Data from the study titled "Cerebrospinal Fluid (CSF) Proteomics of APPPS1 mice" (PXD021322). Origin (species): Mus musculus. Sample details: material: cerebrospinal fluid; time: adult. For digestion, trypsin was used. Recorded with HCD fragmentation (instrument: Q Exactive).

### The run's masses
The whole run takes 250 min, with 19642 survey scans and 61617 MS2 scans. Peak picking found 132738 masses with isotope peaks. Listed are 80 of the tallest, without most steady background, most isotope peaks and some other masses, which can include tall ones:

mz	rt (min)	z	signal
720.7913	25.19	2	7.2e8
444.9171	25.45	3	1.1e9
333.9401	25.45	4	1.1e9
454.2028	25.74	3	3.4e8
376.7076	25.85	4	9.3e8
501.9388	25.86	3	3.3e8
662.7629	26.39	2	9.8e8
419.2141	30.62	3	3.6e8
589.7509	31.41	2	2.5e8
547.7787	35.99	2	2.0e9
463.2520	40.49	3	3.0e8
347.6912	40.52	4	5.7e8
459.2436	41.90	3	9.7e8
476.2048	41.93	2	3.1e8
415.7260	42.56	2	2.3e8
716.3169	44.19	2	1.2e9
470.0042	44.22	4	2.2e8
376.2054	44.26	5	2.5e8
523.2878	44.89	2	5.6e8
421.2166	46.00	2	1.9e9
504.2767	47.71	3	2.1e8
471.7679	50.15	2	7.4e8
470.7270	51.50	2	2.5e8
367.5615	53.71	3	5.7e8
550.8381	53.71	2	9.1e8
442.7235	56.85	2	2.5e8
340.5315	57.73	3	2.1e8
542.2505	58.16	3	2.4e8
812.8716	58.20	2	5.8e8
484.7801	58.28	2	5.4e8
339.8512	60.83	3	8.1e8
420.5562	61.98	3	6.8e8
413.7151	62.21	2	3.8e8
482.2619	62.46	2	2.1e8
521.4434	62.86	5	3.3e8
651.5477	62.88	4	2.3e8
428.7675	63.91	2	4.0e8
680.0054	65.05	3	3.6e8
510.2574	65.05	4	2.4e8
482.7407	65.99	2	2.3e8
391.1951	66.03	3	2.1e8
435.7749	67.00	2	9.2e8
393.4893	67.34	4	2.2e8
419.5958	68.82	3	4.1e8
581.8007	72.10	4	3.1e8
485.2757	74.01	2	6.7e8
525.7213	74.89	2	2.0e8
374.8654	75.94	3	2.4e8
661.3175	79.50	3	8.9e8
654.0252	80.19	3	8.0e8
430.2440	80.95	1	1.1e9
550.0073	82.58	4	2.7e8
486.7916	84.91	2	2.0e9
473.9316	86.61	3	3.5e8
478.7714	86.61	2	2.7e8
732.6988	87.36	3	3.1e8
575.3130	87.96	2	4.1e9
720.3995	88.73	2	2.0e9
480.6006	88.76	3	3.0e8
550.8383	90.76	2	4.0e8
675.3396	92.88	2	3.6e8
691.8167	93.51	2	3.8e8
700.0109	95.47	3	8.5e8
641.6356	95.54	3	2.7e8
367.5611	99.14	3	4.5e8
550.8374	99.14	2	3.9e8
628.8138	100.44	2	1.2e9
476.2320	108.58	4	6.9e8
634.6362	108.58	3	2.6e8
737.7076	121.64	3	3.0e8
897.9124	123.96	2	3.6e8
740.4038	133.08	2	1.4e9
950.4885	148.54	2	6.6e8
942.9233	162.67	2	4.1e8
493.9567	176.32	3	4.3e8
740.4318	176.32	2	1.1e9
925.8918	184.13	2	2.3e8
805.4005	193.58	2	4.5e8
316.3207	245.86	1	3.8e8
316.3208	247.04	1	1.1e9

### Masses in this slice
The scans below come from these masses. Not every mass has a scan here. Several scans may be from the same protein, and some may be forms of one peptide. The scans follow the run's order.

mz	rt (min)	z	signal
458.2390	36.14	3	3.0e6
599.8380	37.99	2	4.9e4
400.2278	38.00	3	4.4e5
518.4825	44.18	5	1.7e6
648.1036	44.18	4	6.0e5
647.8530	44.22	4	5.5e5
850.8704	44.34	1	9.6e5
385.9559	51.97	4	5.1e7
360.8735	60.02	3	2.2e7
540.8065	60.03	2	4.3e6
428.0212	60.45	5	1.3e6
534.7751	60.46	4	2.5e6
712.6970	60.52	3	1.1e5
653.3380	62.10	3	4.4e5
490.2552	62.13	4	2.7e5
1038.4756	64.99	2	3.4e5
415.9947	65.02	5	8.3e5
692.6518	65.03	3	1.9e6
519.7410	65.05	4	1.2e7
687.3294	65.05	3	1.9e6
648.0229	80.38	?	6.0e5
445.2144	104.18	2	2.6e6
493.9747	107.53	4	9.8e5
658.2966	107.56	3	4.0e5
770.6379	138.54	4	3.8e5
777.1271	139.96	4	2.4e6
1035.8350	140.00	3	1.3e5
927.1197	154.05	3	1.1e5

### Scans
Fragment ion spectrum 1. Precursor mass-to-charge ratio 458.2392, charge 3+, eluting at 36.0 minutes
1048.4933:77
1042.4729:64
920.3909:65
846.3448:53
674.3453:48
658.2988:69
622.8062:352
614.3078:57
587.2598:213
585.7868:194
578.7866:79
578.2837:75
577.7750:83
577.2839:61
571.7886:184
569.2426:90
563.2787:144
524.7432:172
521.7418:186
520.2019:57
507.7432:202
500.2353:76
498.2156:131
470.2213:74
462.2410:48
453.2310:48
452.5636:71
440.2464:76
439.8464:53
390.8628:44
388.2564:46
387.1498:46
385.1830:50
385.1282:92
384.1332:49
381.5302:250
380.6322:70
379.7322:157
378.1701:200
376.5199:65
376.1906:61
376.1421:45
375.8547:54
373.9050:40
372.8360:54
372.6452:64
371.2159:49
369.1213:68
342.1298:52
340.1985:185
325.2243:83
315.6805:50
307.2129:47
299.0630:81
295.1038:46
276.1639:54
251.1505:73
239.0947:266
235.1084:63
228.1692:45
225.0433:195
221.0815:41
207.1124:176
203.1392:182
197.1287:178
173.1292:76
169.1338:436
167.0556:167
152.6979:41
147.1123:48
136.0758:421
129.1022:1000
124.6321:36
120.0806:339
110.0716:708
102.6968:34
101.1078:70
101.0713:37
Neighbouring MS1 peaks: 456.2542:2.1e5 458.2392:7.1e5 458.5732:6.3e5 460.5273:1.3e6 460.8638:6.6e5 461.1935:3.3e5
Assigned peaks: [(203.1392, "y2"), (340.1985, "y3"), (500.2353, "y4"), (587.2598, "y5"), (658.2988, "y6"), (920.3909, "y8"), (1048.4933, "y9"), (524.7432, "y9^2"), (622.8062, "y11^2"), (325.2243, "b3"), (585.7868, "b10^2"), (569.2426, "y5-H2O"), (307.2129, "b3-H2O"), (276.1639, "b5-NH3^2"), (577.2839, "b10-NH3^2"), (101.1078, "a1"), (452.5636, "precursor-NH3^3"), (385.1282, "int. SC(+57.02)H"), (498.2156, "int. SC(+57.02)HL"), (110.0716, "imm H"), (120.0806, "imm F")]
Sequences that fit:
- KPVKDFASC(+57.02)HLA (99%)

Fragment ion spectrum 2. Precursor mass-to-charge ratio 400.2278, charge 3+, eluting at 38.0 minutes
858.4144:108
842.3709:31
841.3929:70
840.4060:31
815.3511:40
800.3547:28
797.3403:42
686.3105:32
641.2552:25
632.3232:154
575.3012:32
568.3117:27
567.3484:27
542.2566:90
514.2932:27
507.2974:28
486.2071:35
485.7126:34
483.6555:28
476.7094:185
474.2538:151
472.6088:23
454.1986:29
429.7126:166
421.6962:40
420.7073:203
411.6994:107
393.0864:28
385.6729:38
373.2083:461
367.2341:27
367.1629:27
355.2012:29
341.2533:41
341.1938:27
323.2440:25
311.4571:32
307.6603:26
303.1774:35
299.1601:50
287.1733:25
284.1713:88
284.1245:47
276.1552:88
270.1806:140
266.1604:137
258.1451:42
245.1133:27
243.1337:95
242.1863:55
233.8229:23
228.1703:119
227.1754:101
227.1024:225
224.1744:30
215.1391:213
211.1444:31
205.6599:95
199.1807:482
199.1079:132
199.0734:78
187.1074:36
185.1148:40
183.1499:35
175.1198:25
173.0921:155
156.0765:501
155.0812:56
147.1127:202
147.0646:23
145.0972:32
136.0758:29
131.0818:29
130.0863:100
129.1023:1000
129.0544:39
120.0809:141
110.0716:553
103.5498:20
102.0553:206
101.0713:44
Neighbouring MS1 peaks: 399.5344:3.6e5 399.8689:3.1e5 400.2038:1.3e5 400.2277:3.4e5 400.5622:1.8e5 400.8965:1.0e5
Assigned peaks: [(147.1127, "y1"), (276.1552, "y2"), (373.2083, "y3"), (187.1074, "y3^2"), (474.2538, "y4"), (575.3012, "y5"), (632.3232, "y6"), (858.4144, "y8"), (429.7126, "y8^2"), (228.1703, "b2"), (341.2533, "b3"), (567.3484, "b5"), (129.1023, "y1-H2O"), (130.0863, "y1-NH3"), (258.1451, "y2-H2O"), (307.6603, "y6-H2O^2"), (840.4060, "y8-H2O"), (841.3929, "y8-NH3"), (420.7073, "y8-H2O^2"), (211.1444, "b2-NH3"), (323.2440, "b3-H2O"), (284.1245, "int. PEG"), (102.0553, "imm E")]
Sequences that fit:
- VKLPEGTTPEK (99%)

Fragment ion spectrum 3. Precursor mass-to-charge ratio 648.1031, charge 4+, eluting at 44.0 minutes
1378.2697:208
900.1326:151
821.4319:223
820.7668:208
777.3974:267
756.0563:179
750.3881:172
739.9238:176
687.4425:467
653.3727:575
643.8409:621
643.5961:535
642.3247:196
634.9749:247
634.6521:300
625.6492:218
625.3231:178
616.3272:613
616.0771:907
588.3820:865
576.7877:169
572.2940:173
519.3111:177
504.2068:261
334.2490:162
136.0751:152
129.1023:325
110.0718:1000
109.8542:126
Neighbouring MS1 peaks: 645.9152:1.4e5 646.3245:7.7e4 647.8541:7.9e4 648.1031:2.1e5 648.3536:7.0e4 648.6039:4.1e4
Assigned peaks: [(588.3820, "y5"), (653.3727, "y12^2"), (820.7668, "y22^3"), (642.3247, "b11^2"), (777.3974, "b14^2"), (634.6521, "b17^3"), (129.1023, "y1-H2O"), (576.7877, "b10-H2O^2"), (643.5961, "precursor-NH3^4"), (110.0718, "imm H"), (643.8409, "precursor-NH3^4 isotope")]
Sequences that fit:
- KPVKDFASC(+57.02)HLAQAPNHVVVSRK with an M+1 precursor (90%)

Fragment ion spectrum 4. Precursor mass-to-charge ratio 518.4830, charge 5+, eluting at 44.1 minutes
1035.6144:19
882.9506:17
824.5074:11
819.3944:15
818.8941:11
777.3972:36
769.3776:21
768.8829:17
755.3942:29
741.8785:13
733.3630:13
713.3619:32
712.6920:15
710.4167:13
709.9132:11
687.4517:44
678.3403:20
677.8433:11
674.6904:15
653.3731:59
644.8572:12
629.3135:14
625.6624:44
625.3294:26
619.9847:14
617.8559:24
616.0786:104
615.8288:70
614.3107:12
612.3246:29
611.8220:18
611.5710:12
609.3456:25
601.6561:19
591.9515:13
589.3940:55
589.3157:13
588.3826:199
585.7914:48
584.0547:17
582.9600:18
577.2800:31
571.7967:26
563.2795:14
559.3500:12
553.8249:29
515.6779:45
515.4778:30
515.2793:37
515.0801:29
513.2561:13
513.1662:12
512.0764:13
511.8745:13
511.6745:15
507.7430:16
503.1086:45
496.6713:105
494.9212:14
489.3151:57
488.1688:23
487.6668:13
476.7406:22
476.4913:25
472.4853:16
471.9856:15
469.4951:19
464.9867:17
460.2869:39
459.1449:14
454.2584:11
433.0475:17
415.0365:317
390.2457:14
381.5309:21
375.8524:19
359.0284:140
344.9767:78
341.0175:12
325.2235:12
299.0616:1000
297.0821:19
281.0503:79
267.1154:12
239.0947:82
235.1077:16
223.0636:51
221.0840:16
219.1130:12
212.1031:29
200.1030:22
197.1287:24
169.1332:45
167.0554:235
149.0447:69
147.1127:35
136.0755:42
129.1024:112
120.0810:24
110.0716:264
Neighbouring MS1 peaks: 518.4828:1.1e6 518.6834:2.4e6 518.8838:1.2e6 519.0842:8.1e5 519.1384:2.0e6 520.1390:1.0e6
Assigned peaks: [(147.1127, "y1"), (390.2457, "y3"), (489.3151, "y4"), (588.3826, "y5"), (687.4517, "y6"), (824.5074, "y7"), (1035.6144, "y9"), (553.8249, "y10^2"), (617.8559, "y11^2"), (653.3731, "y12^2"), (709.9132, "y13^2"), (601.6561, "y16^3"), (625.3294, "y17^3"), (712.6920, "y19^3"), (755.3942, "y20^3"), (325.2235, "b3"), (585.7914, "b10^2"), (677.8433, "b12^2"), (741.8785, "b13^2"), (494.9212, "b13^3"), (777.3972, "b14^2"), (882.9506, "b16^2"), (129.1024, "y1-H2O"), (609.3456, "y11-NH3^2"), (644.8572, "y12-NH3^2"), (577.2800, "b10-NH3^2"), (733.3630, "b13-NH3^2"), (768.8829, "b14-NH3^2"), (515.0801, "precursor-NH3^5"), (110.0716, "imm H"), (120.0810, "imm F"), (515.2793, "precursor-NH3^5 isotope"), (515.4778, "precursor-NH3^5 2nd isotope"), (515.6779, "precursor-NH3^5 3rd isotope"), (625.6624, "y17^3 isotope"), (710.4167, "y13^2 isotope"), (769.3776, "b14-NH3^2 isotope")]
Sequences that fit:
- KPVKDFASC(+57.02)HLAQAPNHVVVSRK (99%)

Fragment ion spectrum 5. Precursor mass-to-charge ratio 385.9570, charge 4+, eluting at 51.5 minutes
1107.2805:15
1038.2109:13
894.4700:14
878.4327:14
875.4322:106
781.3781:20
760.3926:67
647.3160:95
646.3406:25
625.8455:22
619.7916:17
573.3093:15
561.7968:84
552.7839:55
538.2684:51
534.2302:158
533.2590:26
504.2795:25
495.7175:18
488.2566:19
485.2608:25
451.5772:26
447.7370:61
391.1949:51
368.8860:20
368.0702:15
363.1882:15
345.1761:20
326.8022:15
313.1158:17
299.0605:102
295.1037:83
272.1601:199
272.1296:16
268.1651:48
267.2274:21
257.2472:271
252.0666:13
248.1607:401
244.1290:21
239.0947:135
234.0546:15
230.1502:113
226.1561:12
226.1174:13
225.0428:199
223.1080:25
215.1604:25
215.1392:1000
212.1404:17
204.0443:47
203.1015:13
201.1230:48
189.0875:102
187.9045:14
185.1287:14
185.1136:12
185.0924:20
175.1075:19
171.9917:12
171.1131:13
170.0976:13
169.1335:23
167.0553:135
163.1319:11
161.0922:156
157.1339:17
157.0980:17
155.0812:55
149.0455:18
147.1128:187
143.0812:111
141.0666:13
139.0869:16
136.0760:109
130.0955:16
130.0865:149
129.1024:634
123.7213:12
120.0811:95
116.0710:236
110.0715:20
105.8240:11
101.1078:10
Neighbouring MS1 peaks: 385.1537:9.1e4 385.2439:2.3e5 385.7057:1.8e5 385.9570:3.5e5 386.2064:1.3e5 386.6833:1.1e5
Assigned peaks: [(147.1128, "y1"), (248.1607, "y2"), (363.1882, "y3"), (781.3781, "y6"), (391.1949, "y6^2"), (894.4700, "y7"), (447.7370, "y7^2"), (504.2795, "y8^2"), (561.7968, "y9^2"), (625.8455, "y10^2"), (189.0875, "b2"), (533.2590, "b5"), (646.3406, "b6"), (129.1024, "y1-H2O"), (130.0865, "y1-NH3"), (230.1502, "y2-H2O"), (116.0710, "y2-NH3^2"), (345.1761, "y3-H2O"), (552.7839, "y9-H2O^2"), (161.0922, "a2"), (534.2302, "int. FRDD"), (101.1078, "imm K"), (120.0811, "imm F")]
Sequences that fit:
- STTKDLLFRDDTK with an M+1 precursor (99%)

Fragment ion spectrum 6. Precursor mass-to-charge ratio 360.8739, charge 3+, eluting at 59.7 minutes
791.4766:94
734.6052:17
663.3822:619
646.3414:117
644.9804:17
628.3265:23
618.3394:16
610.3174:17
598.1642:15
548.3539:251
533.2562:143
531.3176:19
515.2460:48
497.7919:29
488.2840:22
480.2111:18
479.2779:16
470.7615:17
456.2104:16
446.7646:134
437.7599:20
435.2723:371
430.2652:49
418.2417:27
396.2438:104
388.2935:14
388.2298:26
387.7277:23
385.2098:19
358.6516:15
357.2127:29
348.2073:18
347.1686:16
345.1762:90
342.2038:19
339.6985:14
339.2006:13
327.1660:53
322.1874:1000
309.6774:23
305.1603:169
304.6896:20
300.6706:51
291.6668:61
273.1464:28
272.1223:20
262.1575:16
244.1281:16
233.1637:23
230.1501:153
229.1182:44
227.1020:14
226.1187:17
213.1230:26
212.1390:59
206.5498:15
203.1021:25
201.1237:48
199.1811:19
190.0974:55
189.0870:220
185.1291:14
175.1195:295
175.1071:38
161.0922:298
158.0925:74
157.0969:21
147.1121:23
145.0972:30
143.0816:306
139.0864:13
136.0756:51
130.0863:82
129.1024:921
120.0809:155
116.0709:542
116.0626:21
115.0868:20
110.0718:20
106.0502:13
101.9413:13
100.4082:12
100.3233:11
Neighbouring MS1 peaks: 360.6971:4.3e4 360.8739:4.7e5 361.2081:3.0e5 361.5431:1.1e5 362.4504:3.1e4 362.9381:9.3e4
Assigned peaks: [(175.1195, "y1"), (322.1874, "y2"), (435.2723, "y3"), (548.3539, "y4"), (663.3822, "y5"), (791.4766, "y6"), (396.2438, "y6^2"), (446.7646, "y7^2"), (189.0870, "b2"), (533.2562, "b5"), (646.3414, "b6"), (158.0925, "y1-NH3"), (305.1603, "y2-NH3"), (418.2417, "y3-NH3"), (387.7277, "y6-NH3^2"), (437.7599, "y7-H2O^2"), (488.2840, "y8-H2O^2"), (272.1223, "b3-H2O"), (515.2460, "b5-H2O"), (628.3265, "b6-H2O"), (161.0922, "a2"), (175.1071, "int. TT-CO"), (201.1237, "int. DL-CO"), (203.1021, "int. TT"), (212.1390, "int. TK-H2O"), (229.1182, "int. DL"), (230.1501, "int. TK"), (244.1281, "int. KD"), (327.1660, "int. TKD-H2O"), (342.2038, "int. DLL"), (345.1762, "int. TKD"), (357.2127, "int. KDL"), (120.0809, "imm F")]
Sequences that fit:
- STTKDLLFR (99%)

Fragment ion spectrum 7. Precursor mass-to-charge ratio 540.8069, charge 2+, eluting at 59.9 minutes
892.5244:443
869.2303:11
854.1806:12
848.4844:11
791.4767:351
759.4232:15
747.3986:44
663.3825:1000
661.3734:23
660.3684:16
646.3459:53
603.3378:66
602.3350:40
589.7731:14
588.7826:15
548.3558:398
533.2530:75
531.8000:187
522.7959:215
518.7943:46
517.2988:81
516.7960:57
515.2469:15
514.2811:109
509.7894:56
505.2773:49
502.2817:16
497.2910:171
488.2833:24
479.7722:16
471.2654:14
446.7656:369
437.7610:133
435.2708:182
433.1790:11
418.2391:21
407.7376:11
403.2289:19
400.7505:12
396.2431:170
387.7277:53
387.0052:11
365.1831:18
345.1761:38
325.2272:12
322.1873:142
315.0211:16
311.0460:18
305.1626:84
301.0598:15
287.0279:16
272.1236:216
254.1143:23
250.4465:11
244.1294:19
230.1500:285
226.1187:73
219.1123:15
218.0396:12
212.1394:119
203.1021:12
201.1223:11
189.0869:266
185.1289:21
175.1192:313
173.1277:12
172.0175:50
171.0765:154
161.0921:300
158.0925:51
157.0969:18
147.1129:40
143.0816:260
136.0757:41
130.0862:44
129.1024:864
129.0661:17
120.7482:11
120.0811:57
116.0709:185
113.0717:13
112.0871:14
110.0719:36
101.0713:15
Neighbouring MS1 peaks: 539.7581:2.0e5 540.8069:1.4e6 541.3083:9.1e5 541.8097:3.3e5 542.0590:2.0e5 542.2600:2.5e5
Same neutral mass as scan 6, at another charge and at about the same time. Shared peaks include that scan's y1, y2, y3, y4, y5, y6, y6^2 and y7^2.
Assigned peaks: [(175.1192, "y1"), (322.1873, "y2"), (435.2708, "y3"), (548.3558, "y4"), (663.3825, "y5"), (791.4767, "y6"), (396.2431, "y6^2"), (892.5244, "y7"), (446.7656, "y7^2"), (497.2910, "y8^2"), (189.0869, "b2"), (533.2530, "b5"), (646.3459, "b6"), (759.4232, "b7"), (158.0925, "y1-NH3"), (305.1626, "y2-NH3"), (387.7277, "y6-NH3^2"), (437.7610, "y7-H2O^2"), (488.2833, "y8-H2O^2"), (171.0765, "b2-H2O"), (272.1236, "b3-H2O"), (515.2469, "b5-H2O"), (161.0921, "a2"), (531.8000, "precursor-H2O^2"), (203.1021, "int. TT"), (212.1394, "int. TK-H2O"), (230.1500, "int. TK"), (244.1294, "int. KD"), (345.1761, "int. TKD"), (112.0871, "imm R-NH3"), (120.0811, "imm F")]
Sequences that fit:
- STTKDLLFR (99%)

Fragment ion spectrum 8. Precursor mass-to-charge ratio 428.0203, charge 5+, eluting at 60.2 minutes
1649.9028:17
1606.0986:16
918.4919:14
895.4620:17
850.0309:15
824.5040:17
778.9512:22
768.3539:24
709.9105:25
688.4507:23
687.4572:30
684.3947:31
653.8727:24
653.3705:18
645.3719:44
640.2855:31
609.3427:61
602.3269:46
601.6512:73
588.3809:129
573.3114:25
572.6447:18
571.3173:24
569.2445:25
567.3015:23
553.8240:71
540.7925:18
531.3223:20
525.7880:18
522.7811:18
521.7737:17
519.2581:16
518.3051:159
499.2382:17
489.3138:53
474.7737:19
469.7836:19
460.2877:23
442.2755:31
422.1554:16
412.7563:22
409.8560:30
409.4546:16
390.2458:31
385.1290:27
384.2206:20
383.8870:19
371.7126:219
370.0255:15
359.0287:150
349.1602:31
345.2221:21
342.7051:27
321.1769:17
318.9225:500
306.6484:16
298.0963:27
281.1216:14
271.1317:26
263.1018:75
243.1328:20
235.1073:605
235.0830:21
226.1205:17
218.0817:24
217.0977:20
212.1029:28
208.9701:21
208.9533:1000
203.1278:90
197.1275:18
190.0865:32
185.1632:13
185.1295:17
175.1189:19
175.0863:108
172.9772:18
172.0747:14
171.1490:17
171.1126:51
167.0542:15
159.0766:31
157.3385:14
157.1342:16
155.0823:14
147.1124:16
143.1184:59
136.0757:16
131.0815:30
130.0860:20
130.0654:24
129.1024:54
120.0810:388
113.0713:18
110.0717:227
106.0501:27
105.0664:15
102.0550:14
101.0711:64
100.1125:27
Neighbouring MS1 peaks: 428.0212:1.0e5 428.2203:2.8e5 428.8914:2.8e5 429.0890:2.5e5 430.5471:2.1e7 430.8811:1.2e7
Relative to scan 4, the neutral mass is about 452.31 Da lighter. Recurring here: that scan's y4, y5, y6, y7, y10^2, y12^2, y13^2 and y16^3.
Assigned peaks: [(147.1124, "y1"), (390.2458, "y3"), (489.3138, "y4"), (588.3809, "y5"), (687.4572, "y6"), (824.5040, "y7"), (412.7563, "y7^2"), (469.7836, "y8^2"), (518.3051, "y9^2"), (553.8240, "y10^2"), (653.3705, "y12^2"), (709.9105, "y13^2"), (572.6447, "y15^3"), (601.6512, "y16^3"), (263.1018, "b2"), (129.1024, "y1-H2O"), (130.0860, "y1-NH3"), (609.3427, "y11-NH3^2"), (235.1073, "a2"), (349.1602, "int. PNH"), (384.2206, "int. LAQA"), (385.1290, "int. SC(+57.02)H"), (442.2755, "int. VVSR"), (101.0711, "imm Q"), (110.0717, "imm H"), (120.0810, "imm F"), (653.8727, "y12^2 isotope")]
Sequences that fit:
- DFASC(+57.02)HLAQAPNHVVVSRK (99%)

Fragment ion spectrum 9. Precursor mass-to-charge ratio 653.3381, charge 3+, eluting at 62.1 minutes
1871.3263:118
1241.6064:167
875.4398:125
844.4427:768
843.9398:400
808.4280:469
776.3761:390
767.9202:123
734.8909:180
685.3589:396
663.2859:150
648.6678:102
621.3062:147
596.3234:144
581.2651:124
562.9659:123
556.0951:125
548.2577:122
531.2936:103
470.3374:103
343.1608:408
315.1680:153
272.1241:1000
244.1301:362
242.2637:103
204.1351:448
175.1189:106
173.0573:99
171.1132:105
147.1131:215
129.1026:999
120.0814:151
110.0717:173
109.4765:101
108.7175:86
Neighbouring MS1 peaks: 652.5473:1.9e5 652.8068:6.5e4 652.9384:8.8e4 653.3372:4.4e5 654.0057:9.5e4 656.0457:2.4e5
Assigned peaks: [(147.1131, "y1"), (204.1351, "y2"), (548.2577, "y5"), (663.2859, "y6"), (776.3761, "y7"), (875.4398, "y8"), (1241.6064, "y11"), (621.3062, "y11^2"), (685.3589, "y12^2"), (734.8909, "y13^2"), (808.4280, "y14^2"), (843.9398, "y15^2"), (562.9659, "y15^3"), (173.0573, "b2"), (272.1241, "b3"), (343.1608, "b4"), (129.1026, "y1-H2O"), (315.1680, "y3-H2O"), (244.1301, "a3"), (171.1132, "int. VA"), (110.0717, "imm H"), (120.0814, "imm F"), (844.4427, "y15^2 isotope")]
Sequences that fit:
- GDVAFVKHQTVLDNTEGK (99%)

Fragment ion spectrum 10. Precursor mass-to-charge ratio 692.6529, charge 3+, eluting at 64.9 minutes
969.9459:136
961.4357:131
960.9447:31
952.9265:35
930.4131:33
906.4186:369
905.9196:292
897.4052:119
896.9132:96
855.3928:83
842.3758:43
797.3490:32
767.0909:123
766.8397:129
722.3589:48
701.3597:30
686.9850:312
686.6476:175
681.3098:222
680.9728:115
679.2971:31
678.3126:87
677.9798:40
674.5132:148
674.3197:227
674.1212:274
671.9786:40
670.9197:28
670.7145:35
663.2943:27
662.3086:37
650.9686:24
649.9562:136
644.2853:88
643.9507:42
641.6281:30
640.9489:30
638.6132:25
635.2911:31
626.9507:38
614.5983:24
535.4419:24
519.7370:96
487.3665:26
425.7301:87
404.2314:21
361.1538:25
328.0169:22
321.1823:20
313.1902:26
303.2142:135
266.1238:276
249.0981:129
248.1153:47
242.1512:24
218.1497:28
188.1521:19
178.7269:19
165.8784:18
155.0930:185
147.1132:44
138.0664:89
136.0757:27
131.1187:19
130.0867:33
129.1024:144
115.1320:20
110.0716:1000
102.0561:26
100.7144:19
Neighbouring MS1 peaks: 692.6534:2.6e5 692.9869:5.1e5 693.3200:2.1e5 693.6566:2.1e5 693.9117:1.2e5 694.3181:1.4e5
Assigned peaks: [(147.1132, "y1"), (218.1497, "y2"), (404.2314, "y3"), (855.3928, "y15^2"), (905.9196, "y16^2"), (969.9459, "y17^2"), (266.1238, "b2"), (519.7370, "b9^2"), (129.1024, "y1-H2O"), (130.0867, "y1-NH3"), (361.1538, "y6-H2O^2"), (797.3490, "y14-NH3^2"), (896.9132, "y16-H2O^2"), (897.4052, "y16-NH3^2"), (960.9447, "y17-H2O^2"), (961.4357, "y17-NH3^2"), (248.1153, "b2-H2O"), (249.0981, "b2-NH3"), (686.6476, "precursor-H2O^3"), (686.9850, "precursor-NH3^3"), (102.0561, "imm E"), (110.0716, "imm H"), (906.4186, "y16^2 isotope")]
Sequences that fit:
- HQTVLDNTEGKNPAEWAK + a calcium ion in place of two protons (+37.947 Da) (site open) (40%)
- other (60%)

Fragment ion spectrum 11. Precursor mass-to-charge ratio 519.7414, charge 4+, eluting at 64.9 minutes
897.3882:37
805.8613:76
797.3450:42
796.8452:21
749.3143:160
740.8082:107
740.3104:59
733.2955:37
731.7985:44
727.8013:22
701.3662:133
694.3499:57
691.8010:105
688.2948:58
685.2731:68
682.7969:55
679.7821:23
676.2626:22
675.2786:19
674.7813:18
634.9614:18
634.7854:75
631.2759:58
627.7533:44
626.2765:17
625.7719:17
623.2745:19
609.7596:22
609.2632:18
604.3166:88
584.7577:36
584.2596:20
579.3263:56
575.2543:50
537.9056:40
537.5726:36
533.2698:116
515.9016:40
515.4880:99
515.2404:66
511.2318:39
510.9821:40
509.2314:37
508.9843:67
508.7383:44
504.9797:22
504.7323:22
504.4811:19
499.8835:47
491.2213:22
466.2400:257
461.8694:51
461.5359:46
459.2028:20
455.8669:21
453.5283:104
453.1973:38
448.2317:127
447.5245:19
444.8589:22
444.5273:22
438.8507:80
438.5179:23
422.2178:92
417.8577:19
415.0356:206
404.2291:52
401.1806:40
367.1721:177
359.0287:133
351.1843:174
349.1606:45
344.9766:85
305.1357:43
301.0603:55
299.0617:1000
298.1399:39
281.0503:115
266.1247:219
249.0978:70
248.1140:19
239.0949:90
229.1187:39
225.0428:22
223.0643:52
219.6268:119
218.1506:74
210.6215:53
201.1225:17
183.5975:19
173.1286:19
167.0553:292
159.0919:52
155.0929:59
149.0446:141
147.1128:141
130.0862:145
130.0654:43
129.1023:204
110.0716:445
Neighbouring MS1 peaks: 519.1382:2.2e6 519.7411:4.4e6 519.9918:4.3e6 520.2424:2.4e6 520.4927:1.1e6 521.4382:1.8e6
Assigned peaks: [(147.1128, "y1"), (218.1506, "y2"), (404.2291, "y3"), (533.2698, "y4"), (604.3166, "y5"), (701.3662, "y6"), (351.1843, "y6^2"), (584.2596, "y10^2"), (634.7854, "y11^2"), (691.8010, "y12^2"), (461.5359, "y12^3"), (749.3143, "y13^2"), (499.8835, "y13^3"), (805.8613, "y14^2"), (537.5726, "y14^3"), (266.1247, "b2"), (367.1721, "b3"), (466.2400, "b4"), (579.3263, "b5"), (694.3499, "b6"), (631.2759, "b11^2"), (688.2948, "b12^2"), (459.2028, "b12^3"), (515.2404, "b14^3"), (129.1023, "y1-H2O"), (130.0862, "y1-NH3"), (201.1225, "y2-NH3"), (575.2543, "y10-H2O^2"), (625.7719, "y11-H2O^2"), (626.2765, "y11-NH3^2"), (682.7969, "y12-H2O^2"), (740.3104, "y13-H2O^2"), (740.8082, "y13-NH3^2"), (796.8452, "y14-H2O^2"), (797.3450, "y14-NH3^2"), (897.3882, "y16-NH3^2"), (248.1140, "b2-H2O"), (249.0978, "b2-NH3"), (349.1606, "b3-H2O"), (448.2317, "b4-H2O"), (679.7821, "b12-NH3^2"), (515.4880, "precursor-NH3^4"), (229.1187, "int. LD"), (298.1399, "int. PAE"), (110.0716, "imm H"), (159.0919, "imm W"), (461.8694, "y12^3 isotope"), (537.9056, "y14^3 isotope")]
Sequences that fit:
- HQTVLDNTEGKNPAEWAK with a calcium ion in place of two protons (+37.947 Da); the site is not settled (90%)

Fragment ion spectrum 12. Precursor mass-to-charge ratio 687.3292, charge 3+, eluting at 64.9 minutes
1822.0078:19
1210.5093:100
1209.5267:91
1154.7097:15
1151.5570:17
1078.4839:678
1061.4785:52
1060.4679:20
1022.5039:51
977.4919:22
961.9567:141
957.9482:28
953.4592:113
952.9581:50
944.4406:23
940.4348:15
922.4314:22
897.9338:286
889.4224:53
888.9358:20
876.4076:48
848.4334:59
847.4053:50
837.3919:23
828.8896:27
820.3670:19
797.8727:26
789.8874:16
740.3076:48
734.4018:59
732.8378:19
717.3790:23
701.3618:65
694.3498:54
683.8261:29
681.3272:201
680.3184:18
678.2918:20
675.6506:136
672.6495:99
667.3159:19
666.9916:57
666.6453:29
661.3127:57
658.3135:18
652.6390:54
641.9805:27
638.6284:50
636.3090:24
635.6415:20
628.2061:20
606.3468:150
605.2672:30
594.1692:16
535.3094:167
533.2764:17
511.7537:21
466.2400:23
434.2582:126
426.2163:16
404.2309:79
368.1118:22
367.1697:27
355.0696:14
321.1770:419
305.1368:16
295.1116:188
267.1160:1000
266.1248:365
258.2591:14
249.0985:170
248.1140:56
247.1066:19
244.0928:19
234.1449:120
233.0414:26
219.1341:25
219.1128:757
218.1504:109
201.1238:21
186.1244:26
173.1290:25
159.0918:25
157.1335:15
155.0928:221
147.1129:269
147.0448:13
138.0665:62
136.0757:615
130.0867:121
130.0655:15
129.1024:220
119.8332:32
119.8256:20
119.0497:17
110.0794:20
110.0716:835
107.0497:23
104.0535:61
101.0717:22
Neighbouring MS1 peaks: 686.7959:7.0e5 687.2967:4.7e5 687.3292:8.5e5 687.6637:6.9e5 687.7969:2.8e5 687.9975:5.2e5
Assigned peaks: none
Sequences that fit: unidentified

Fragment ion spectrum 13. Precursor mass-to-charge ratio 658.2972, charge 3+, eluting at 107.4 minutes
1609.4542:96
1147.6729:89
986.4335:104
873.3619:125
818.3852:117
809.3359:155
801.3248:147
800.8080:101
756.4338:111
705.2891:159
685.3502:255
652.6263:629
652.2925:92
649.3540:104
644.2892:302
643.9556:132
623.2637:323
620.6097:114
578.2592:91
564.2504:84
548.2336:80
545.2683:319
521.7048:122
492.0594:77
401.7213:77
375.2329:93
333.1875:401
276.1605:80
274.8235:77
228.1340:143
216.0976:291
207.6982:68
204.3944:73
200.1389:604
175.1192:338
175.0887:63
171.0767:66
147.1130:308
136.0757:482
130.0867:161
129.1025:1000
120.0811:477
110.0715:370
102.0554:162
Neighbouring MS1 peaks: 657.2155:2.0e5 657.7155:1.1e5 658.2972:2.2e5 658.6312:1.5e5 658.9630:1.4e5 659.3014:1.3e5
Assigned peaks: [(175.1192, "y1"), (333.1875, "y3"), (545.2683, "y5"), (705.2891, "y6"), (818.3852, "y7"), (623.2637, "y10^2"), (809.3359, "y13^2"), (873.3619, "y14^2"), (228.1340, "b2"), (521.7048, "b8^2"), (578.2592, "b9^2"), (216.0976, "y4-NH3^2"), (800.8080, "y13-NH3^2"), (200.1389, "a2"), (652.2925, "precursor-H2O^3"), (652.6263, "precursor-NH3^3"), (102.0554, "imm E"), (120.0811, "imm F")]
Sequences that fit:
- NLKQEDFELLC(+57.02)PDGTR plus a calcium ion in place of two protons (+37.947 Da), site not determined (90%)

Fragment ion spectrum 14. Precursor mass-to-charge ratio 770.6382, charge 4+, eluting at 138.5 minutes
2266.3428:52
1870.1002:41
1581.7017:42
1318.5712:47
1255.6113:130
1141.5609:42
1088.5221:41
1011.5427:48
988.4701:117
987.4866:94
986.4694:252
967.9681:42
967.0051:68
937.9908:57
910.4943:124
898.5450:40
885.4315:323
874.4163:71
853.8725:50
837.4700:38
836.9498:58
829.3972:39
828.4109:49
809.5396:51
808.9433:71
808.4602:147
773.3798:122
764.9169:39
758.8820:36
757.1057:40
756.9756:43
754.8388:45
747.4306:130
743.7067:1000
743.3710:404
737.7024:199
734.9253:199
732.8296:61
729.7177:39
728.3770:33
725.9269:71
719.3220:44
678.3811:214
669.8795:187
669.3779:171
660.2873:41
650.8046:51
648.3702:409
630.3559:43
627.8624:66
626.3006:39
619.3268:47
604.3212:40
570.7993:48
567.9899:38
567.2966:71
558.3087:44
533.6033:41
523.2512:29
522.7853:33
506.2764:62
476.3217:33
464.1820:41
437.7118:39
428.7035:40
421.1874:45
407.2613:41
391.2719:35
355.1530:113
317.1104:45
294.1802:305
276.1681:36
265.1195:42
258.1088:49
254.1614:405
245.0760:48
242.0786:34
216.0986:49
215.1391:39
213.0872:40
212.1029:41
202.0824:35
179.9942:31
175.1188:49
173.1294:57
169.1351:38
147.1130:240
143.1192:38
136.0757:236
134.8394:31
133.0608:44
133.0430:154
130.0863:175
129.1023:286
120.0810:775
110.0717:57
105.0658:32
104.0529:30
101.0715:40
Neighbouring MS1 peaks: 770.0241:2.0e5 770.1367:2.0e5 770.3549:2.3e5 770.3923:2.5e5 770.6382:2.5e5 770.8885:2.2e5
Assigned peaks: [(147.1130, "y1"), (294.1802, "y2"), (407.2613, "y3"), (567.2966, "y4"), (828.4109, "y6"), (885.4315, "y7"), (986.4694, "y8"), (809.5396, "b8"), (627.8624, "b12^2"), (678.3811, "b13^2"), (734.9253, "b14^2"), (808.4602, "b15^2"), (558.3087, "b16^3"), (129.1023, "y1-H2O"), (130.0863, "y1-NH3"), (276.1681, "y2-H2O"), (669.3779, "b13-H2O^2"), (669.8795, "b13-NH3^2"), (725.9269, "b14-H2O^2"), (1088.5221, "b21-NH3^2"), (202.0824, "int. GGS"), (317.1104, "int. GGSD"), (421.1874, "int. FC(+57.02)L"), (101.0715, "imm Q"), (120.0810, "imm F"), (133.0430, "imm C(cam)")]
Sequences that fit:
- AARVKAVLTSQETLFGGSDC(+57.02)TGNFC(+57.02)LFK with an M+2 precursor (90%)

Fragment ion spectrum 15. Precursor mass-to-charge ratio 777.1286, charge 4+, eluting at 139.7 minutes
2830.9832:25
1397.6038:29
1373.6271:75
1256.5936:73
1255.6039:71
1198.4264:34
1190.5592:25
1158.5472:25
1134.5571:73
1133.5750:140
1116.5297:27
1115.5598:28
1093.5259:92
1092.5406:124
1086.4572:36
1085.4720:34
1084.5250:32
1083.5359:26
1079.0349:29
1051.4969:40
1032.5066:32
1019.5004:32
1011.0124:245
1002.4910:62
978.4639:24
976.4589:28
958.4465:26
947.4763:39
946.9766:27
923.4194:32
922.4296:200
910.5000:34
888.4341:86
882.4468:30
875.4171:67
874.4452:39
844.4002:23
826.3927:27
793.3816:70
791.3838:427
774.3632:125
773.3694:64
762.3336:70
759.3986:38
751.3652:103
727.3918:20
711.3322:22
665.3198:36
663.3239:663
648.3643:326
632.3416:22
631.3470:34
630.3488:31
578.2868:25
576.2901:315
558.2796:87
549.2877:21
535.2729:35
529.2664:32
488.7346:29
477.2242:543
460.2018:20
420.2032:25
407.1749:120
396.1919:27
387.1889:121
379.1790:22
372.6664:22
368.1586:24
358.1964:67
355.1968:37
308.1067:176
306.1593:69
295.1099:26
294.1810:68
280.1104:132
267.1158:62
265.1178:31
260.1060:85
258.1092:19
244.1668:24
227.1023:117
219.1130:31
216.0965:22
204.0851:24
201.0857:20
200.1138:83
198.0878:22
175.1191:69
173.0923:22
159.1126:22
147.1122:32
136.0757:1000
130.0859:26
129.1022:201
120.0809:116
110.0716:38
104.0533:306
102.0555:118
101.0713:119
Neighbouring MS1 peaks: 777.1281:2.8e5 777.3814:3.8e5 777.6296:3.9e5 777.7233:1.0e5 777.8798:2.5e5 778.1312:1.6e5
Assigned peaks: [(175.1191, "y1"), (306.1593, "y2"), (420.2032, "y3"), (477.2242, "y4"), (576.2901, "y5"), (663.3239, "y6"), (791.3838, "y7"), (396.1919, "y7^2"), (922.4296, "y8"), (1085.4720, "y9"), (1116.5297, "y20^2"), (308.1067, "b2"), (407.1749, "b3"), (535.2729, "b4"), (648.3643, "b5"), (874.4452, "b7"), (1032.5066, "b9"), (1133.5750, "b10"), (882.4468, "b15^2"), (1011.0124, "b18^2"), (1092.5406, "b19^2"), (460.2018, "y4-NH3"), (773.3694, "y7-H2O"), (774.3632, "y7-NH3"), (387.1889, "y7-H2O^2"), (978.4639, "y17-NH3^2"), (630.3488, "b5-H2O"), (727.3918, "b6-H2O"), (1115.5598, "b10-H2O"), (558.2796, "b10-H2O^2"), (1002.4910, "b18-NH3^2"), (1083.5359, "b19-H2O^2"), (1256.5936, "b22-H2O^2"), (280.1104, "a2"), (379.1790, "a3"), (173.0923, "int. AE-CO"), (198.0878, "int. QS-H2O"), (201.0857, "int. AE"), (216.0965, "int. QS"), (227.1023, "int. PE"), (258.1092, "int. GAE"), (260.1060, "int. MQ"), (267.1158, "int. YM-CO"), (295.1099, "int. YM"), (355.1968, "int. PEK"), (631.3470, "int. PEKYL"), (101.0713, "imm Q"), (102.0555, "imm E"), (104.0533, "imm M"), (120.0809, "imm F"), (136.0757, "imm Y")]
Sequences that fit:
- C(+57.02)FVKLPEGTTPEKYLGAEYMQSVGNMR (99%)

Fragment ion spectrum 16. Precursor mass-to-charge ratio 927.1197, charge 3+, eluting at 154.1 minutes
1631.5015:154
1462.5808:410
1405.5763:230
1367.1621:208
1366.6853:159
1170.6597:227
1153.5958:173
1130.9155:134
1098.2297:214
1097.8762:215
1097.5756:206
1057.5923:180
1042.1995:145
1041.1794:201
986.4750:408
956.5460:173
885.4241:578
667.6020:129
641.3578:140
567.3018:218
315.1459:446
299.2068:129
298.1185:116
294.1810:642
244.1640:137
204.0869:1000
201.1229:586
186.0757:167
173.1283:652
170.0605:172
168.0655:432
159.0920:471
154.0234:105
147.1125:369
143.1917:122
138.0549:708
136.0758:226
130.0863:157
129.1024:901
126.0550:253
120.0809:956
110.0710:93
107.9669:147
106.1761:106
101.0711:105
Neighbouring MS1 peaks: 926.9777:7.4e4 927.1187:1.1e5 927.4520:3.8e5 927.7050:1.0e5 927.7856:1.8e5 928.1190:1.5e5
Assigned peaks: [(147.1125, "y1"), (294.1810, "y2"), (567.3018, "y4"), (885.4241, "y7"), (986.4750, "y8"), (1405.5763, "y12"), (1462.5808, "y13"), (299.2068, "b3"), (956.5460, "b9"), (1057.5923, "b10"), (1170.6597, "b11"), (129.1024, "y1-H2O"), (130.0863, "y1-NH3"), (101.0711, "imm Q"), (120.0809, "imm F")]
Sequences that fit:
- VKAVLTSQETLFGGSDC(+57.02)TGNFC(+57.02)LFK (90%)

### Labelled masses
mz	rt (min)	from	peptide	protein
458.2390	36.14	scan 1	KPVKDFASC(+57.02)HLA	Tf
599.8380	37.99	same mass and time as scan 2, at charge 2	VKLPEGTTPEK	Tf
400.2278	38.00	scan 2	VKLPEGTTPEK	Tf
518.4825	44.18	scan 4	KPVKDFASC(+57.02)HLAQAPNHVVVSRK	Tf
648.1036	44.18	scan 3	KPVKDFASC(+57.02)HLAQAPNHVVVSRK with an M+1 precursor	Tf
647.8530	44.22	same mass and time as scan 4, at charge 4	KPVKDFASC(+57.02)HLAQAPNHVVVSRK	Tf
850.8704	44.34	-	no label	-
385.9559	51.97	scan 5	STTKDLLFRDDTK with an M+1 precursor	Tf
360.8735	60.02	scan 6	STTKDLLFR	Tf
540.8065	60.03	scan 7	STTKDLLFR	Tf
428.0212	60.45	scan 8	DFASC(+57.02)HLAQAPNHVVVSRK	Tf
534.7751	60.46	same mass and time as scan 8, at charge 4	DFASC(+57.02)HLAQAPNHVVVSRK	Tf
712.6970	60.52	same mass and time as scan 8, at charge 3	DFASC(+57.02)HLAQAPNHVVVSRK	Tf
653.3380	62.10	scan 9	GDVAFVKHQTVLDNTEGK	Tf
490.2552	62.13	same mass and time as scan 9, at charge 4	GDVAFVKHQTVLDNTEGK	Tf
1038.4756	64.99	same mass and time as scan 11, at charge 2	HQTVLDNTEGKNPAEWAK with a calcium ion in place of two protons (+37.947 Da) (unlocalised)	Tf
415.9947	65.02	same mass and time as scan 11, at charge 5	HQTVLDNTEGKNPAEWAK and a calcium ion in place of two protons (+37.947 Da), position not fixed by the fragments	Tf
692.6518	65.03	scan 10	HQTVLDNTEGKNPAEWAK with a calcium ion in place of two protons (+37.947 Da) (unlocalised) (only a guess)	Tf, if the peptide is right
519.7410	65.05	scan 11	HQTVLDNTEGKNPAEWAK, carrying a calcium ion in place of two protons (+37.947 Da) at an undetermined site	Tf
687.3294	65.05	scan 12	no label	-
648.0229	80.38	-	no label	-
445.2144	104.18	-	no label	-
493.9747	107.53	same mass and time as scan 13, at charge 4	NLKQEDFELLC(+57.02)PDGTR and a calcium ion in place of two protons (+37.947 Da), position not fixed by the fragments	Tf
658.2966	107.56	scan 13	NLKQEDFELLC(+57.02)PDGTR and a calcium ion in place of two protons (+37.947 Da), position not fixed by the fragments	Tf
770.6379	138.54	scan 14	AARVKAVLTSQETLFGGSDC(+57.02)TGNFC(+57.02)LFK with an M+2 precursor	Tf
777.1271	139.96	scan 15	C(+57.02)FVKLPEGTTPEKYLGAEYMQSVGNMR	Tf
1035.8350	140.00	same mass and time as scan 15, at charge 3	C(+57.02)FVKLPEGTTPEKYLGAEYMQSVGNMR	Tf
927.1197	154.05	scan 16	VKAVLTSQETLFGGSDC(+57.02)TGNFC(+57.02)LFK	Tf

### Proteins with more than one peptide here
- Scans 1, 2, 3, 4, 5, 6, 7, 8, 9, 11, 13, 14, 15 and 16: 12 peptides of Serotransferrin (Tf, Q921I1). These scans cover residues 548-611 and 614-681 of its 697 residues. Scan 10 may belong here too.